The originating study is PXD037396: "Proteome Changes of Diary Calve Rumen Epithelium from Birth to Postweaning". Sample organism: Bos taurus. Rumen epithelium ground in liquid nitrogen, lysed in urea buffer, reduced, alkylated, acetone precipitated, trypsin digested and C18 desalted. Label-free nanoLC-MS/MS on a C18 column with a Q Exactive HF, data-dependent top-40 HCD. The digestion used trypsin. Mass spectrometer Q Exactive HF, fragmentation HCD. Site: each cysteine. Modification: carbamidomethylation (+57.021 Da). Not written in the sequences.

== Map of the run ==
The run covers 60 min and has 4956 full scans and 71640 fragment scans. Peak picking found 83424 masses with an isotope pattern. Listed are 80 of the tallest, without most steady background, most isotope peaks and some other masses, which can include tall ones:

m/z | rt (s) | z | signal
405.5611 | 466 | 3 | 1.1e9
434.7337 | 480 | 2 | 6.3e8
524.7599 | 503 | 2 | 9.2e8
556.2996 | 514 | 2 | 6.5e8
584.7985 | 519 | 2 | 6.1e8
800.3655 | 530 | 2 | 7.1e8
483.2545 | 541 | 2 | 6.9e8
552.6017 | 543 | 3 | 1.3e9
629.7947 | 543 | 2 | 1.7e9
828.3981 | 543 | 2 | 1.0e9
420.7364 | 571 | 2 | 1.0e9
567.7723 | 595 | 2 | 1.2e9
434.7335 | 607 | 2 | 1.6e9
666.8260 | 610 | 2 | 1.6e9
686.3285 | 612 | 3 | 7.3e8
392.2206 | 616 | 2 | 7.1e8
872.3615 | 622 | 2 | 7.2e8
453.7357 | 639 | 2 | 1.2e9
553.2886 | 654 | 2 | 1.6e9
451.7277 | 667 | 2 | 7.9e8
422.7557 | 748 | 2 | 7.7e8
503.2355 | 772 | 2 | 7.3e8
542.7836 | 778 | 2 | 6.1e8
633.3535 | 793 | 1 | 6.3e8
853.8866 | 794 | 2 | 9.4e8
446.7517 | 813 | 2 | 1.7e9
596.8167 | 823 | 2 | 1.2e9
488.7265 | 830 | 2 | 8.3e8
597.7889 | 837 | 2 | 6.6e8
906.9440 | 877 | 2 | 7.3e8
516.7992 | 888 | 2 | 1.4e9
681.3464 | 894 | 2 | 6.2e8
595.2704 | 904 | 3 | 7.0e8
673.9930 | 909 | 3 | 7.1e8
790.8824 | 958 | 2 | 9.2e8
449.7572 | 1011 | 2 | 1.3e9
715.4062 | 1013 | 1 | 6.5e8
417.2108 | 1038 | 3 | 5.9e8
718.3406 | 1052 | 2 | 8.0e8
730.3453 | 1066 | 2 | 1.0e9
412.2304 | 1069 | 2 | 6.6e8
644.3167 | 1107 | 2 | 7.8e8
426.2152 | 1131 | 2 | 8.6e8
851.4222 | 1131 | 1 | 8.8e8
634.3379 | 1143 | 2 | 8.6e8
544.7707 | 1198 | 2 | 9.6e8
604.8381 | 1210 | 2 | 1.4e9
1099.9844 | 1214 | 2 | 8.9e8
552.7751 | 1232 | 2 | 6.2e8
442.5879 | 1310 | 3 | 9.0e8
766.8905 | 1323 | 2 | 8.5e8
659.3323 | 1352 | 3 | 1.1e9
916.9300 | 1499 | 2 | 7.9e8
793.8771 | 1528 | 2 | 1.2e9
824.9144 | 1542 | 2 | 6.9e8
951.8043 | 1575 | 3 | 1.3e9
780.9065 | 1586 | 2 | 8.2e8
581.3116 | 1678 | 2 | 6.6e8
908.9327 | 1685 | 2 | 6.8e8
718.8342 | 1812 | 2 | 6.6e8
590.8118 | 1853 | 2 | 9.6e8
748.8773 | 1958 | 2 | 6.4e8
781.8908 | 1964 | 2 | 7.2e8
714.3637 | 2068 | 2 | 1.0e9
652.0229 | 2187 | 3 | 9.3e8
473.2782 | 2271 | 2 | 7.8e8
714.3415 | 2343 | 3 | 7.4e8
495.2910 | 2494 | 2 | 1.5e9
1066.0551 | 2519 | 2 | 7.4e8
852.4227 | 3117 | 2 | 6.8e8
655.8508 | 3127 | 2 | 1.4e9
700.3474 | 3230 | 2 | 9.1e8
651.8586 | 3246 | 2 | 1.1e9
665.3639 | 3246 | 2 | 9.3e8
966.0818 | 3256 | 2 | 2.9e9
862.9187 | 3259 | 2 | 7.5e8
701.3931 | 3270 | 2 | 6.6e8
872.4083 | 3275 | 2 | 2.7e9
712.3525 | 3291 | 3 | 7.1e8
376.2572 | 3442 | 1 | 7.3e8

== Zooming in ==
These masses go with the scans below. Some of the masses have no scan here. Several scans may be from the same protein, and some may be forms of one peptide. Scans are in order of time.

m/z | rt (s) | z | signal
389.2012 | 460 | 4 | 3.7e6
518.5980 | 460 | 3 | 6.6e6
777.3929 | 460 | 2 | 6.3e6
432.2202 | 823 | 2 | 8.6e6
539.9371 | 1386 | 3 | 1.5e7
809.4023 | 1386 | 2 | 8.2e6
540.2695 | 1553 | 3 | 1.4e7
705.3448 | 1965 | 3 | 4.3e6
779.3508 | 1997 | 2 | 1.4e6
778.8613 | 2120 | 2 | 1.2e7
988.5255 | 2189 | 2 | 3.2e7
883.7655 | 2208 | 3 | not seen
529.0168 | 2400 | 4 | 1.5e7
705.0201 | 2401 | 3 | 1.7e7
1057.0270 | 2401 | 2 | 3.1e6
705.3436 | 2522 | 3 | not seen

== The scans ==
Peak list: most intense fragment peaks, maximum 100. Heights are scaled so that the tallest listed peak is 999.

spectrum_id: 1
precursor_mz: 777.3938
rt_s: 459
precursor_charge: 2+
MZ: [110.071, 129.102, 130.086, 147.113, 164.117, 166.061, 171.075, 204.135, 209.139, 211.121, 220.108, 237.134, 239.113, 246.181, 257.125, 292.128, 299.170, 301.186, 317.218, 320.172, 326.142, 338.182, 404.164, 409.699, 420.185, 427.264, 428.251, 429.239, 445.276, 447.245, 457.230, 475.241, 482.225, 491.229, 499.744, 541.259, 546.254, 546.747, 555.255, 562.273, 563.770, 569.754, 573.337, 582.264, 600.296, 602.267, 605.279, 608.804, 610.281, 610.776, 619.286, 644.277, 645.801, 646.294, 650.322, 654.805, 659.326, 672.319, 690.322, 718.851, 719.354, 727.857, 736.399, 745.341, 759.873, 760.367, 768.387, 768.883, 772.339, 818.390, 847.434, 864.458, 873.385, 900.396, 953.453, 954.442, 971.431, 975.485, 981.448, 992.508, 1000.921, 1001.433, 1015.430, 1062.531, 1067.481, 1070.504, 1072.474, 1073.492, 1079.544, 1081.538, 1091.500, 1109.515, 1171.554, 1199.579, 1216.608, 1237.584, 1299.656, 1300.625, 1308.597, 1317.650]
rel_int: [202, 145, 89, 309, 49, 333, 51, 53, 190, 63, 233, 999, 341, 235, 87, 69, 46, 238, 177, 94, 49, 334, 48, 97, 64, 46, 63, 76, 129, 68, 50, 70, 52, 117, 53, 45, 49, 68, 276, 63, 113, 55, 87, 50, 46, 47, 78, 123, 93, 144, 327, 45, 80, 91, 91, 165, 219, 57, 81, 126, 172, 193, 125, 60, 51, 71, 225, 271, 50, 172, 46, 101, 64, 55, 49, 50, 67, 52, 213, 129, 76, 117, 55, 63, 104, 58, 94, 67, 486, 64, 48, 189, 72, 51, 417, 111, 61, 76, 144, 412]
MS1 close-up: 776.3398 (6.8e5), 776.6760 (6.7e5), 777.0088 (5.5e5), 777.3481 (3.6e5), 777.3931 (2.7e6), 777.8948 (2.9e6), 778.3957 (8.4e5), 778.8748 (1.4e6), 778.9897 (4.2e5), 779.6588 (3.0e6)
Labelled peaks:
| m/z | ion |
|---|---|
| 147.113 | y1 +K |
| 246.181 | y2 +V |
| 317.218 | y3 +A |
| 445.276 | y4 +Q |
| 573.337 | y5 +Q |
| 736.399 | y6 +Y |
| 864.458 | y7 +Q |
| 992.508 | y8 +Q |
| 1079.544 | y9 +S |
| 1216.608 | y10 +H |
| 608.804 | y10^2+ |
| 1317.650 | y11 +T |
| 659.326 | y11^2+ |
| 727.857 | y12^2+ +H |
| 237.134 | b2 +VH |
| 338.182 | b3 +T |
| 475.241 | b4 +H |
| 562.273 | b5 +S |
| 690.322 | b6 +Q |
| 818.390 | b7 +Q |
| 409.699 | b7^2+ |
| 981.448 | b8 +Y |
| 491.229 | b8^2+ |
| 1109.515 | b9 +Q |
| 555.255 | b9^2+ |
| 1237.584 | b10 +Q |
| 619.286 | b10^2+ |
| 1308.597 | b11 +A |
| 654.805 | b11^2+ |
| 129.102 | y1-H2O |
| 130.086 | y1-NH3 |
| 427.264 | y4-H2O |
| 428.251 | y4-NH3 |
| 847.434 | y7-NH3 |
| 975.485 | y8-NH3 |
| 1062.531 | y9-NH3 |
| 1199.579 | y10-NH3 |
| 600.296 | y10-NH3^2+ |
| 1299.656 | y11-H2O |
| 1300.625 | y11-NH3 |
| 650.322 | y11-H2O^2+ |
| 718.851 | y12-H2O^2+ |
| 719.354 | y12-NH3^2+ |
| 320.172 | b3-H2O |
| 457.230 | b4-H2O |
| 672.319 | b6-H2O |
| 482.225 | b8-H2O^2+ |
| 1091.500 | b9-H2O |
| 546.254 | b9-H2O^2+ |
| 546.747 | b9-NH3^2+ |
| 610.281 | b10-H2O^2+ |
| 610.776 | b10-NH3^2+ |
| 645.801 | b11-H2O^2+ |
| 646.294 | b11-NH3^2+ |
| 209.139 | a2 |
| 447.245 | a4 |
| 953.453 | a8 |
| 768.387 | precursor-H2O^2+ |
| 768.883 | precursor-NH3^2+ |
| 211.121 | internal HT-CO |
| 239.113 | internal HT |
| 257.125 | internal QQ |
| 292.128 | internal QY |
| 299.170 | internal QAV |
| 420.185 | internal QQY |
| 110.071 | imm(H) |
Proposed peptides: {"VHTHSQQYQQAVK": "99%"}

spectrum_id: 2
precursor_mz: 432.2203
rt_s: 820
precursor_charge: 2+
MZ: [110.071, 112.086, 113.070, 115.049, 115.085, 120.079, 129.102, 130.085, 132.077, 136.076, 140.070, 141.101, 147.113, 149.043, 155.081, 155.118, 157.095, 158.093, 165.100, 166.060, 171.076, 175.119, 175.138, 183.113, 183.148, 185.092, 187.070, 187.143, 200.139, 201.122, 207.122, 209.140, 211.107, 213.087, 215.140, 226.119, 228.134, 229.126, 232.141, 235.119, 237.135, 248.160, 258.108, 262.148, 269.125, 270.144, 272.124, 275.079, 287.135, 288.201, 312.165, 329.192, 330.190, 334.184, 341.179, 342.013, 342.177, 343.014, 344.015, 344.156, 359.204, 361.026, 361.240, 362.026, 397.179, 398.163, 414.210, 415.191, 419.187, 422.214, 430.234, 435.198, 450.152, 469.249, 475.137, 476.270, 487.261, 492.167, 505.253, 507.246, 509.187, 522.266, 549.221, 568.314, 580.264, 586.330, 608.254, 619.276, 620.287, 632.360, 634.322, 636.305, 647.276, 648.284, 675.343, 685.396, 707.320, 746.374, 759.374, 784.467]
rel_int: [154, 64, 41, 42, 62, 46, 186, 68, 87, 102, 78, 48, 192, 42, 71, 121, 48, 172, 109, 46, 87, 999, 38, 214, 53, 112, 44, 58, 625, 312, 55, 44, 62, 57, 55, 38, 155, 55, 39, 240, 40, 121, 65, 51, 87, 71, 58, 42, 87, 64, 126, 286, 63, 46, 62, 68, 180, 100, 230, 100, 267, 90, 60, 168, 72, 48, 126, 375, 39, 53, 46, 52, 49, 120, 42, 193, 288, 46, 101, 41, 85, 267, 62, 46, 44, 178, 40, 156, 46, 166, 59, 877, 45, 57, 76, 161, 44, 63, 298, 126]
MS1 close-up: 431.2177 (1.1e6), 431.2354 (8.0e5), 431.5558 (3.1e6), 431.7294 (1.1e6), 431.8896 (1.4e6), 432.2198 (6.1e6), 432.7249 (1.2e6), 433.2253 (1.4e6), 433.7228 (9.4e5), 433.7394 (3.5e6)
Labelled peaks:
| m/z | ion |
|---|---|
| 175.119 | y1 +R |
| 262.148 | y2 +S |
| 359.204 | y3 +P |
| 522.266 | y4 +Y |
| 636.305 | y5 +N |
| 228.134 | b2 +NL |
| 342.177 | b3 +N |
| 158.093 | y1-NH3 |
| 619.276 | y5-NH3 |
| 211.107 | b2-NH3 |
| 200.139 | a2 |
| 112.086 | imm(R-NH3) |
| 136.076 | imm(Y) |
Proposed peptides: {"NLNYPSR": "99%"}

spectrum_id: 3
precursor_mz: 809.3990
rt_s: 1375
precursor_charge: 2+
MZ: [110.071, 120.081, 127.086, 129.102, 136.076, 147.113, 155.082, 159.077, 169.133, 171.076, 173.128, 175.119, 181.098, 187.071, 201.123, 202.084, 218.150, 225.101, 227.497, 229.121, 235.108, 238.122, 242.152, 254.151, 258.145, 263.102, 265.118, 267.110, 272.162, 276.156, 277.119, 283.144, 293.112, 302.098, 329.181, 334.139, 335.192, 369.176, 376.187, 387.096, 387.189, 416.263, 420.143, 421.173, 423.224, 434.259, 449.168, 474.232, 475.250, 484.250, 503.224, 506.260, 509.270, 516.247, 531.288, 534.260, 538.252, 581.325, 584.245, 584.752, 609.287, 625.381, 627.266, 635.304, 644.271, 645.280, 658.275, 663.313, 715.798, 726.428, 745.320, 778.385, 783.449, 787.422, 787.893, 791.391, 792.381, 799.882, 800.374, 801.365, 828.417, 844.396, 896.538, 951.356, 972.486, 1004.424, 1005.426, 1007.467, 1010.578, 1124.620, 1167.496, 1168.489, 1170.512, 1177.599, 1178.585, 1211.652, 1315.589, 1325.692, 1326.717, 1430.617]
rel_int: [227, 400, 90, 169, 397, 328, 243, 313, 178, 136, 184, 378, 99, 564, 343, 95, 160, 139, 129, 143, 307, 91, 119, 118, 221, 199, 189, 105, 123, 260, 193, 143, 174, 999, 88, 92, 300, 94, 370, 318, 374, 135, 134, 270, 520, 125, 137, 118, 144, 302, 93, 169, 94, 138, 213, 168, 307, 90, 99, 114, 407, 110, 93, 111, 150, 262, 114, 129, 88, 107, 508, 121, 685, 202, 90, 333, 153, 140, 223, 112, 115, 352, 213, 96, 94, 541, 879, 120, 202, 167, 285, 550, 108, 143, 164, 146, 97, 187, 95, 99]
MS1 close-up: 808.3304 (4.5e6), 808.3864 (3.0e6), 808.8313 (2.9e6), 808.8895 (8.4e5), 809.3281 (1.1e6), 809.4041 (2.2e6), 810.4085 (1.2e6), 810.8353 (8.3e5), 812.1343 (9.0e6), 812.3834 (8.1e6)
Labelled peaks:
| m/z | ion |
|---|---|
| 175.119 | y1 +R |
| 625.381 | y5 |
| 726.428 | y6 +T |
| 783.449 | y7 +G |
| 896.538 | y8 +L |
| 1010.578 | y9 +N |
| 1124.620 | y10 +N |
| 1211.652 | y11 +S |
| 1325.692 | y12 +N |
| 293.112 | b2 +YE |
| 265.118 | a2 |
| 110.071 | imm(H) |
| 136.076 | imm(Y) |
Proposed peptides: {"YENSNNLGTSHLLR": "90%"}
Another precursor seems to contribute: GEDFYCVTCHEAK (2+), giving y1 147.113, b2 187.071, y2 218.150, b3 302.098, b4 449.168, y4 484.250, y7 844.396, y9 1167.496

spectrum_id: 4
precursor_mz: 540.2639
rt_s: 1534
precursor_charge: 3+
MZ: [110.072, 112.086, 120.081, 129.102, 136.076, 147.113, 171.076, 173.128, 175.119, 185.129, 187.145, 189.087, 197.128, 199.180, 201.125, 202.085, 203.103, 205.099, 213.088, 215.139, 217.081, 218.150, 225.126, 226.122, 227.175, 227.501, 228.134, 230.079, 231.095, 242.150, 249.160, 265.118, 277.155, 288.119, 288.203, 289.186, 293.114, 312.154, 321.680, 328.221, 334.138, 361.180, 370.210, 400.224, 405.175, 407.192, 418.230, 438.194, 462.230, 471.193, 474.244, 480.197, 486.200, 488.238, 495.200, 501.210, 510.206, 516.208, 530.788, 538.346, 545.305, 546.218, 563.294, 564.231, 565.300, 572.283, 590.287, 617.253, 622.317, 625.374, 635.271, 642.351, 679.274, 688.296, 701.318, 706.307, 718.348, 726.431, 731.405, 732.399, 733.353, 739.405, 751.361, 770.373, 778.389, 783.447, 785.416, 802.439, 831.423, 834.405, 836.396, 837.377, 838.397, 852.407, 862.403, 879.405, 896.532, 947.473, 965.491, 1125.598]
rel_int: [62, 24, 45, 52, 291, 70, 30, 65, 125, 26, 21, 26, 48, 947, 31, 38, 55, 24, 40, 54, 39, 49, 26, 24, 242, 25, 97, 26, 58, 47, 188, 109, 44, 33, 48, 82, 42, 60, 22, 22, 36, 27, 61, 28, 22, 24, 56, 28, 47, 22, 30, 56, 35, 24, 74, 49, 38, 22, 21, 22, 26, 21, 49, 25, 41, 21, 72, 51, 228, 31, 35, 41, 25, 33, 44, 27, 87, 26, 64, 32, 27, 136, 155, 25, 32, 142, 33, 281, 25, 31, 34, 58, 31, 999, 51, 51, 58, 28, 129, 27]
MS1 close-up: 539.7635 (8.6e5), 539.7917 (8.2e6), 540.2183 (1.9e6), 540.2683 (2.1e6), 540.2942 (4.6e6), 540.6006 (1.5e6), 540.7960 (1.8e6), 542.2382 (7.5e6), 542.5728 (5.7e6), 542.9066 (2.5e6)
Labelled peaks:
| m/z | ion |
|---|---|
| 175.119 | y1 +R |
| 288.203 | y2 +L |
| 538.346 | y4 +HL |
| 625.374 | y5 +S |
| 726.431 | y6 +T |
| 783.447 | y7 +G |
| 896.532 | y8 +L |
| 1125.598 | y10 +NN(deam) |
| 293.114 | b2 +YE |
| 265.118 | a2 |
| 110.072 | imm(H) |
| 112.086 | imm(R-NH3) |
| 136.076 | imm(Y) |
Proposed peptides: {"YENSNN(deam)LGTSHLLR": "45%", "YENSN(deam)NLGTSHLLR": "40%", "none of these": "15%"}
Same sequence; the site is what is uncertain.

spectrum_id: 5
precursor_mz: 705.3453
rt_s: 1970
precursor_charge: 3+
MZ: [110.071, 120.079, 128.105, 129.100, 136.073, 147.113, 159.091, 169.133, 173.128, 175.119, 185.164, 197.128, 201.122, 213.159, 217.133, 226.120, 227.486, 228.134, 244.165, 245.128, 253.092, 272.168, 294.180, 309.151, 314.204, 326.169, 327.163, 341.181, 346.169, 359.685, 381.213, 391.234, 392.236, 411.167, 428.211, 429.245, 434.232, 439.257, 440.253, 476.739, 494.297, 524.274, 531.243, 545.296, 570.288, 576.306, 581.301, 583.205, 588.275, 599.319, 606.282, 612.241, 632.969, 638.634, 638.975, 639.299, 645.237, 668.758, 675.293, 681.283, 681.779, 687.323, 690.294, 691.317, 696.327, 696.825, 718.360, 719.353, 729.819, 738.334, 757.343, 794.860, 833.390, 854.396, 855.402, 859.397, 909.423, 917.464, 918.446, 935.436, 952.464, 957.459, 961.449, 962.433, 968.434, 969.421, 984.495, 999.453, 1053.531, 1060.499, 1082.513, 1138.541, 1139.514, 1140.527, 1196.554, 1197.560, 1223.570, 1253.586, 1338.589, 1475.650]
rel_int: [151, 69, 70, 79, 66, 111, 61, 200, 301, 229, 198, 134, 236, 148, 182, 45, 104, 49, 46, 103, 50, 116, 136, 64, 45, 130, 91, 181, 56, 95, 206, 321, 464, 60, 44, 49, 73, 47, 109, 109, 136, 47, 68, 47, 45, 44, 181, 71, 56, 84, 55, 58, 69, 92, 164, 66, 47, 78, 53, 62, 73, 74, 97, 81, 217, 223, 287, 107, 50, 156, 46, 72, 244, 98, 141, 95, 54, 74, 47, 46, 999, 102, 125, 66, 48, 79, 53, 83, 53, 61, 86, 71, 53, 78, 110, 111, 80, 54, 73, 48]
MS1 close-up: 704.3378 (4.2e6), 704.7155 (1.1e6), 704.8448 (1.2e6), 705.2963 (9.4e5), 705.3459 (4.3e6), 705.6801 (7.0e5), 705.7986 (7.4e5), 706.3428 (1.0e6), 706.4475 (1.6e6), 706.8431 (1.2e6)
Labelled peaks:
| m/z | ion |
|---|---|
| 175.119 | y1 +R |
| 434.232 | y4 +TSA |
| 581.301 | y5 +F |
| 718.360 | y6 +H |
| 359.685 | y6^2+ |
| 833.390 | y7 +N(deam) |
| 961.449 | y8 +Q |
| 1060.499 | y9 +V |
| 1223.570 | y10 +Y |
| 1338.589 | y11 +D |
| 1475.650 | y12 +H |
| 738.334 | y12^2+ |
| 859.397 | y14^2+ +EL |
| 957.459 | y16^2+ +PV |
| 201.122 | b2 +VT |
| 729.819 | y12-NH3^2+ |
| 999.453 | y17-NH3^2+ |
| 173.128 | a2 |
| 326.169 | internal PVE |
| 110.071 | imm(H) |
| 120.079 | imm(F) |
| 136.073 | imm(Y) |
Proposed peptides: {"VTPVELHDYVQN(deam)HFTSAR": "98%"}

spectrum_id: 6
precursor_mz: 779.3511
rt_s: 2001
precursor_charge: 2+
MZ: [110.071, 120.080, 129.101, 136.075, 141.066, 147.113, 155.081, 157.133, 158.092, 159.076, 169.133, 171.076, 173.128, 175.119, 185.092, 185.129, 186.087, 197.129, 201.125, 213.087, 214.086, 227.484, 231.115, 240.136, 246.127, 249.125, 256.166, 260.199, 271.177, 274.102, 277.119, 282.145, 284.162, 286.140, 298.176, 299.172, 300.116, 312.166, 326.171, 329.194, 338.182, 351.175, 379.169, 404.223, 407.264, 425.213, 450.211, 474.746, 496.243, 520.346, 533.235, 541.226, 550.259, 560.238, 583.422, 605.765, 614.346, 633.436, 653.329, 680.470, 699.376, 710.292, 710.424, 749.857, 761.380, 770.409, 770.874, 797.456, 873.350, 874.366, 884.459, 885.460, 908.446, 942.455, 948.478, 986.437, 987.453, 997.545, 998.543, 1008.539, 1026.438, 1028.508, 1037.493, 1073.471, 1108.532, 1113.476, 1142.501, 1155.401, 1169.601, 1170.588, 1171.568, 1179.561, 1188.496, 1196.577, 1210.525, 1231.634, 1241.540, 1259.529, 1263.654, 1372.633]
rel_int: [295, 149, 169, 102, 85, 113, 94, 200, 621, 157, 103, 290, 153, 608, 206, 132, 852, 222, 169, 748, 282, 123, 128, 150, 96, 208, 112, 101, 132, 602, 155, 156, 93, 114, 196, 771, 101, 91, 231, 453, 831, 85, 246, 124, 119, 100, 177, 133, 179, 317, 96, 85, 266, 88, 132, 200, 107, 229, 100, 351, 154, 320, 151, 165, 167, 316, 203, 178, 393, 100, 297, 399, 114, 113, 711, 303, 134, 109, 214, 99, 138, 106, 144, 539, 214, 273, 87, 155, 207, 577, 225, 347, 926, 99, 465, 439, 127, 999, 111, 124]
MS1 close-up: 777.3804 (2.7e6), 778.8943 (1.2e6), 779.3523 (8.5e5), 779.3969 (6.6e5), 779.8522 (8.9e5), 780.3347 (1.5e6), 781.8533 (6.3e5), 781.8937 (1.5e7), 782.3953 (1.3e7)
Labelled peaks:
| m/z | ion |
|---|---|
| 175.119 | y1 +R |
| 338.182 | y2 +Y |
| 550.259 | y4 +PD |
| 710.292 | y5 +C |
| 873.350 | y6 +Y |
| 986.437 | y7 +L |
| 1073.471 | y8 +S |
| 1188.496 | y9 +N(deam) |
| 1259.529 | y10 +A |
| 186.087 | b2 +NA |
| 299.172 | b3 +L |
| 533.235 | y4-NH3 |
| 282.145 | b3-NH3 |
| 158.092 | a2 |
| 271.177 | a3 |
| 256.166 | internal ALA |
| 274.102 | internal AN(deam)S |
| 136.075 | imm(Y) |
Proposed peptides: {"NALAN(deam)SLYCPDYR": "99%"}

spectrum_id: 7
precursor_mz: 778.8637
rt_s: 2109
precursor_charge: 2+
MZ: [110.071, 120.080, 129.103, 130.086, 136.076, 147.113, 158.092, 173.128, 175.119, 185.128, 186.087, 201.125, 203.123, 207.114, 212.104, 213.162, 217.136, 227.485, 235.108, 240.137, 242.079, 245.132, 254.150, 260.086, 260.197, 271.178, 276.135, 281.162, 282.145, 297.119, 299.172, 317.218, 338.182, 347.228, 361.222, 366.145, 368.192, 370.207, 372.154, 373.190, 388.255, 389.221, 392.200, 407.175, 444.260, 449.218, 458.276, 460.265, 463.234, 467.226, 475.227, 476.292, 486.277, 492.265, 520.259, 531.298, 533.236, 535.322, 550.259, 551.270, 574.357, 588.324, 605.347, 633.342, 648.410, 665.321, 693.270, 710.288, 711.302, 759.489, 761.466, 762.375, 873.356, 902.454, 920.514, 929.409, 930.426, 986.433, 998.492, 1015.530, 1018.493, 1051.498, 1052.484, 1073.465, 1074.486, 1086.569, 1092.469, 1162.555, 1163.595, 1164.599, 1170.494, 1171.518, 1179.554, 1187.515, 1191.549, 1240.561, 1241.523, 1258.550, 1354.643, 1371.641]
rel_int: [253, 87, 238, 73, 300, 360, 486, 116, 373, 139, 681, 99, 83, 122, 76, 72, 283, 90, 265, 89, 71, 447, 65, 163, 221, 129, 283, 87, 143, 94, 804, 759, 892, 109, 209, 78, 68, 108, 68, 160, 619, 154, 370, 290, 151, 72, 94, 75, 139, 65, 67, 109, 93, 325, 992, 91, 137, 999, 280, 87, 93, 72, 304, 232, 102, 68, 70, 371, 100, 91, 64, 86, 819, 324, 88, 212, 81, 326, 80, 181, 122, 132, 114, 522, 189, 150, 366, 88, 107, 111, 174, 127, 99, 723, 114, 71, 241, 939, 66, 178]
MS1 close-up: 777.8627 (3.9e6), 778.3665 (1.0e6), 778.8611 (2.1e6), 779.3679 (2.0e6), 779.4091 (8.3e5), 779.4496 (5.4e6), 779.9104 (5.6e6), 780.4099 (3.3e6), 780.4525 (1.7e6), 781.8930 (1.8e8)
Relative to scan 6, the neutral mass is about 0.97 Da lighter. The peaks in common include scan 6's b3, y1, y2, y4, y5, y6, y7 and y8. Moved by the same mass: scan 6's y9 to 1187.515, y10 to 1258.550.
Labelled peaks:
| m/z | ion |
|---|---|
| 175.119 | y1 +R |
| 338.182 | y2 +Y |
| 550.259 | y4 +PD |
| 710.288 | y5 +C |
| 873.356 | y6 +Y |
| 986.433 | y7 +L |
| 1073.465 | y8 +S |
| 1187.515 | y9 +N |
| 1258.550 | y10 +A |
| 1371.641 | y11 +L |
| 186.087 | b2 +NA |
| 299.172 | b3 +L |
| 370.207 | b4 +A |
| 533.236 | y4-NH3 |
| 693.270 | y5-NH3 |
| 1170.494 | y9-NH3 |
| 1241.523 | y10-NH3 |
| 281.162 | b3-H2O |
| 282.145 | b3-NH3 |
| 467.226 | b5-NH3 |
| 158.092 | a2 |
| 271.178 | a3 |
| 136.076 | imm(Y) |
Proposed peptides: {"NALANSLYCPDYR": "99%"}

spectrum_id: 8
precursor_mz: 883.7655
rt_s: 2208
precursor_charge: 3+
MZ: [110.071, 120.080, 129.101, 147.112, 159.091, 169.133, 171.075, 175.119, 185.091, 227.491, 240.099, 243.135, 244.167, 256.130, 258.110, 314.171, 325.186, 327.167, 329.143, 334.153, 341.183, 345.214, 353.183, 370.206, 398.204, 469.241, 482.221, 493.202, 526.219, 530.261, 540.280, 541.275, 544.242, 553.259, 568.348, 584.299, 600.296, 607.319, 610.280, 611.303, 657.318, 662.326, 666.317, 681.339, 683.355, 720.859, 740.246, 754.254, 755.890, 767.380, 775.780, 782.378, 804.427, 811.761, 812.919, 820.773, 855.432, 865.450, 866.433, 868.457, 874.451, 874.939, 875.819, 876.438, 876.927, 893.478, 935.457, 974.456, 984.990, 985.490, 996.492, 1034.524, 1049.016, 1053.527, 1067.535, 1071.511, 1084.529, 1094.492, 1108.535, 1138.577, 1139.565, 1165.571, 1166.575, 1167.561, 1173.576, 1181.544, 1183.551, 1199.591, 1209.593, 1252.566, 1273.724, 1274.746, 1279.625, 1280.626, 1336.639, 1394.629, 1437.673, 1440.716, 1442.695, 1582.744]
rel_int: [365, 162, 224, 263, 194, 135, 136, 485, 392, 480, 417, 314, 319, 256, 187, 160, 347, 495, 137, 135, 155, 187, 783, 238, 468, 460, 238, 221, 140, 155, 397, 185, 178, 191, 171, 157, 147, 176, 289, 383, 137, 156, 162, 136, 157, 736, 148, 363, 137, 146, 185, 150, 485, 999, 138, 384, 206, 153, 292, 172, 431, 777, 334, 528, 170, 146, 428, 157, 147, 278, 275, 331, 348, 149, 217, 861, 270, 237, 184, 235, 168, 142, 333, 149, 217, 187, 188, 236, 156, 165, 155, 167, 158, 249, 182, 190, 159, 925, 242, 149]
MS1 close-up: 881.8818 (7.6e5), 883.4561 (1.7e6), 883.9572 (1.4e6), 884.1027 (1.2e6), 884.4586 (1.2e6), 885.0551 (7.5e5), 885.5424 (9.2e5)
Labelled peaks:
| m/z | ion |
|---|---|
| 147.112 | y1 +K |
| 974.456 | y9 |
| 1071.511 | y10 +P |
| 1199.591 | y11 +K |
| 600.296 | y11^2+ |
| 1440.716 | y14 +PGS |
| 720.859 | y14^2+ |
| 812.919 | y16^2+ +AL |
| 984.990 | y19^2+ +SQE |
| 1049.016 | y21^2+ +GA |
| 1084.529 | y22^2+ +A |
| 240.099 | b2 +(pyro)-QQ |
| 353.183 | b3 +L |
| 482.221 | b4 +E |
| 553.259 | b5 +A |
| 610.280 | b6 +G |
| 1209.593 | b12 |
| 1108.535 | b23^2+ |
| 129.101 | y1-H2O |
| 935.457 | b20-NH3^2+ |
| 325.186 | a3 |
| 258.110 | internal EAG |
| 314.171 | internal LEA |
| 329.143 | internal QEA |
| 370.206 | internal PGSK |
| 159.091 | imm(W) |
| 985.490 | y19^2+ isotope |
Proposed peptides: {"(pyro)-QQLEAGASQEALPGSKPGPGAEETWK": "99%"}

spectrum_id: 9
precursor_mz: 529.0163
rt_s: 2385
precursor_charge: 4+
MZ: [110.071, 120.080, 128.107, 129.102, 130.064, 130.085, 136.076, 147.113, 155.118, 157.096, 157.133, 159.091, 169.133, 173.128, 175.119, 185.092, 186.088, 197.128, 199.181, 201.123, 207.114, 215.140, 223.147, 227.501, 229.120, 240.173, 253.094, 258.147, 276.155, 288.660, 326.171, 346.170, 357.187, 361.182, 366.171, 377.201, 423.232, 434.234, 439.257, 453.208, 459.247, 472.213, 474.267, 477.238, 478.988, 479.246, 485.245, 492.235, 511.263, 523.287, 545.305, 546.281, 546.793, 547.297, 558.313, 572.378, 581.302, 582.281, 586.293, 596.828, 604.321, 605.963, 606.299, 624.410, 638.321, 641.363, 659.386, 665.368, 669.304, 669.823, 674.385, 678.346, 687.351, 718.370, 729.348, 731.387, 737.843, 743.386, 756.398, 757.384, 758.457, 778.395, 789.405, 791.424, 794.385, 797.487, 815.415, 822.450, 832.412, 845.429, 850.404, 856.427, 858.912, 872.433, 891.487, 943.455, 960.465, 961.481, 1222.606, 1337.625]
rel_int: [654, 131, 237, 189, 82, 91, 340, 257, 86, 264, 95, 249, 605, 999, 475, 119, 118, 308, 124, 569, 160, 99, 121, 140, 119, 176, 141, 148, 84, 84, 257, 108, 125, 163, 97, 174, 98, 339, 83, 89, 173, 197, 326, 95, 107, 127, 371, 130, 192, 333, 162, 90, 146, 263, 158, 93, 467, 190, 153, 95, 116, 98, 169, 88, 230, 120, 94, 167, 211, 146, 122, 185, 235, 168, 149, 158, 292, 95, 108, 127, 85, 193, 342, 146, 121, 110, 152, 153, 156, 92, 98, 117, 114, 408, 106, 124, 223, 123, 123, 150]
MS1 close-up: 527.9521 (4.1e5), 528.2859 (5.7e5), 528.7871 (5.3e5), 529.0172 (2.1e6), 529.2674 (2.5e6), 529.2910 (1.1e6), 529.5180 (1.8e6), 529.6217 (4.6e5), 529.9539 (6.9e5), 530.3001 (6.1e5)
Against scan 5, this peptide measures about 0.98 Da lighter. The peaks in common include that scan's b2, y1, y4, y5 and y6. Moved by the same mass, divided by the ion's charge: that scan's y7 to 832.412, y8 to 960.465, y10 to 1222.606, y11 to 1337.625, y12^2+ to 737.843.
Labelled peaks:
| m/z | ion |
|---|---|
| 175.119 | y1 +R |
| 434.234 | y4 +TSA |
| 581.302 | y5 +F |
| 718.370 | y6 +H |
| 832.412 | y7 +N |
| 960.465 | y8 +Q |
| 1222.606 | y10 +YV |
| 1337.625 | y11 +D |
| 669.304 | y11^2+ |
| 737.843 | y12^2+ +H |
| 492.235 | y12^3+ |
| 794.385 | y13^2+ +L |
| 858.912 | y14^2+ +E |
| 605.963 | y15^3+ +V |
| 638.321 | y16^3+ +P |
| 478.988 | y16^4+ |
| 201.123 | b2 +VT |
| 943.455 | y8-NH3 |
| 850.404 | y14-NH3^2+ |
| 173.128 | a2 |
| 326.171 | internal PVE |
| 439.257 | internal PVEL |
| 110.071 | imm(H) |
| 120.080 | imm(F) |
| 136.076 | imm(Y) |
| 606.299 | y15^3+ isotope |
Proposed peptides: {"VTPVELHDYVQNHFTSAR": "99%"}

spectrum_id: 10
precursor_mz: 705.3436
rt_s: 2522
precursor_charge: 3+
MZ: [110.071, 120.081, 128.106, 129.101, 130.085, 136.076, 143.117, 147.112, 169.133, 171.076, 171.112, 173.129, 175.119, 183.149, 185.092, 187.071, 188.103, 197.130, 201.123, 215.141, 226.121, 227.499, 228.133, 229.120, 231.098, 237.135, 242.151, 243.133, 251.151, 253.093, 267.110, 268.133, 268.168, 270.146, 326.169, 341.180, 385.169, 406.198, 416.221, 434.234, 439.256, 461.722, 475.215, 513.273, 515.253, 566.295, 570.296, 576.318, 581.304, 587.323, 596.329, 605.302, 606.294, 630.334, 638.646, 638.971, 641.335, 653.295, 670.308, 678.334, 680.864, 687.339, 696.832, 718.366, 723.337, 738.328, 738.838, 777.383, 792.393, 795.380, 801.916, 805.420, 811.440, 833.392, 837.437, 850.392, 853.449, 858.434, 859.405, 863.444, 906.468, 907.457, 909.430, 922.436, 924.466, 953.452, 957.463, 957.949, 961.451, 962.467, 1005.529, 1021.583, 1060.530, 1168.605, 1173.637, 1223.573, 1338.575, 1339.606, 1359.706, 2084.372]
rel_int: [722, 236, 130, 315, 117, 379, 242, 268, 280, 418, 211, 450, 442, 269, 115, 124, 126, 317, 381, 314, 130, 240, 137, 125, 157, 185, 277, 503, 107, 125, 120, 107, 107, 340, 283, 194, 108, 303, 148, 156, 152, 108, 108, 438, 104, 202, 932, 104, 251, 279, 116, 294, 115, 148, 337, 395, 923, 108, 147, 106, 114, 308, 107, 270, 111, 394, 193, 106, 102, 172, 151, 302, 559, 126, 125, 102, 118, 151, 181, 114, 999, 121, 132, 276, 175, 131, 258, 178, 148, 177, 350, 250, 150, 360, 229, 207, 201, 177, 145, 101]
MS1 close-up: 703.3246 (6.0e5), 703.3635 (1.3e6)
The same precursor as scan 5, but 9 min later. Shared peaks include that scan's y5, y6, y7, y8, y10, y12^2+, y14^2+ and y16^2+.
Labelled peaks:
| m/z | ion |
|---|---|
| 175.119 | y1 +R |
| 434.234 | y4 +TSA |
| 581.304 | y5 +F |
| 718.366 | y6 +H |
| 833.392 | y7 +N(deam) |
| 961.451 | y8 +Q |
| 1060.530 | y9 +V |
| 1223.573 | y10 +Y |
| 738.328 | y12^2+ +HD |
| 859.405 | y14^2+ +EL |
| 606.294 | y15^3+ +V |
| 957.463 | y16^2+ +P |
| 638.646 | y16^3+ |
| 201.123 | b2 +VT |
| 641.335 | b11^2+ |
| 416.221 | y4-H2O |
| 850.392 | y14-H2O^2+ |
| 173.129 | a2 |
| 326.169 | internal PVE |
| 439.256 | internal PVEL |
| 576.318 | internal PVELH |
| 110.071 | imm(H) |
| 120.081 | imm(F) |
| 136.076 | imm(Y) |
Proposed peptides: {"VTPVELHDYVQN(deam)HFTSAR": "99%"}

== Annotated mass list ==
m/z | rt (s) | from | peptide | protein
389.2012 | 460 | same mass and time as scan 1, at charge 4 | VHTHSQQYQQAVK | PPL
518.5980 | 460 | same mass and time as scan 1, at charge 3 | VHTHSQQYQQAVK | PPL
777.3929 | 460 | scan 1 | VHTHSQQYQQAVK | PPL
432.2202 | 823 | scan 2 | NLNYPSR | PPL
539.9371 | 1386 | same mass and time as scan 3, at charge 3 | YENSNNLGTSHLLR | UQCRC2
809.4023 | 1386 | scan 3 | YENSNNLGTSHLLR | UQCRC2
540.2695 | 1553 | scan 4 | YENSNN(deam)LGTSHLLR (site uncertain) | UQCRC2
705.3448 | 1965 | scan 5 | VTPVELHDYVQN(deam)HFTSAR | UQCRC2
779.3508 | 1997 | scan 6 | NALAN(deam)SLYCPDYR | UQCRC2
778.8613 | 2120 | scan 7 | NALANSLYCPDYR | UQCRC2
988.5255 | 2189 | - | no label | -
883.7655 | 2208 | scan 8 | (pyro)-QQLEAGASQEALPGSKPGPGAEETWK | PPL
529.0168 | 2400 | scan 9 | VTPVELHDYVQNHFTSAR | UQCRC2
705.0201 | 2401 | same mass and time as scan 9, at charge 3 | VTPVELHDYVQNHFTSAR | UQCRC2
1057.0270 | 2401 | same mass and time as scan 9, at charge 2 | VTPVELHDYVQNHFTSAR | UQCRC2
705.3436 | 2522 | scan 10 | VTPVELHDYVQN(deam)HFTSAR | UQCRC2

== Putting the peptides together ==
- Scans 1, 2 and 8: 3 peptides of Periplakin (PPL, F1N2K8). These scans cover residues 356-362, 899-911 and 981-1006 of its 1871 residues.
- Scans 3, 4, 5, 6, 7, 9 and 10: 3 peptides of Cytochrome b-c1 complex subunit 2, mitochondrial (UQCRC2, P23004). These scans cover residues 71-84, 184-196 and 200-217 of its 453 residues.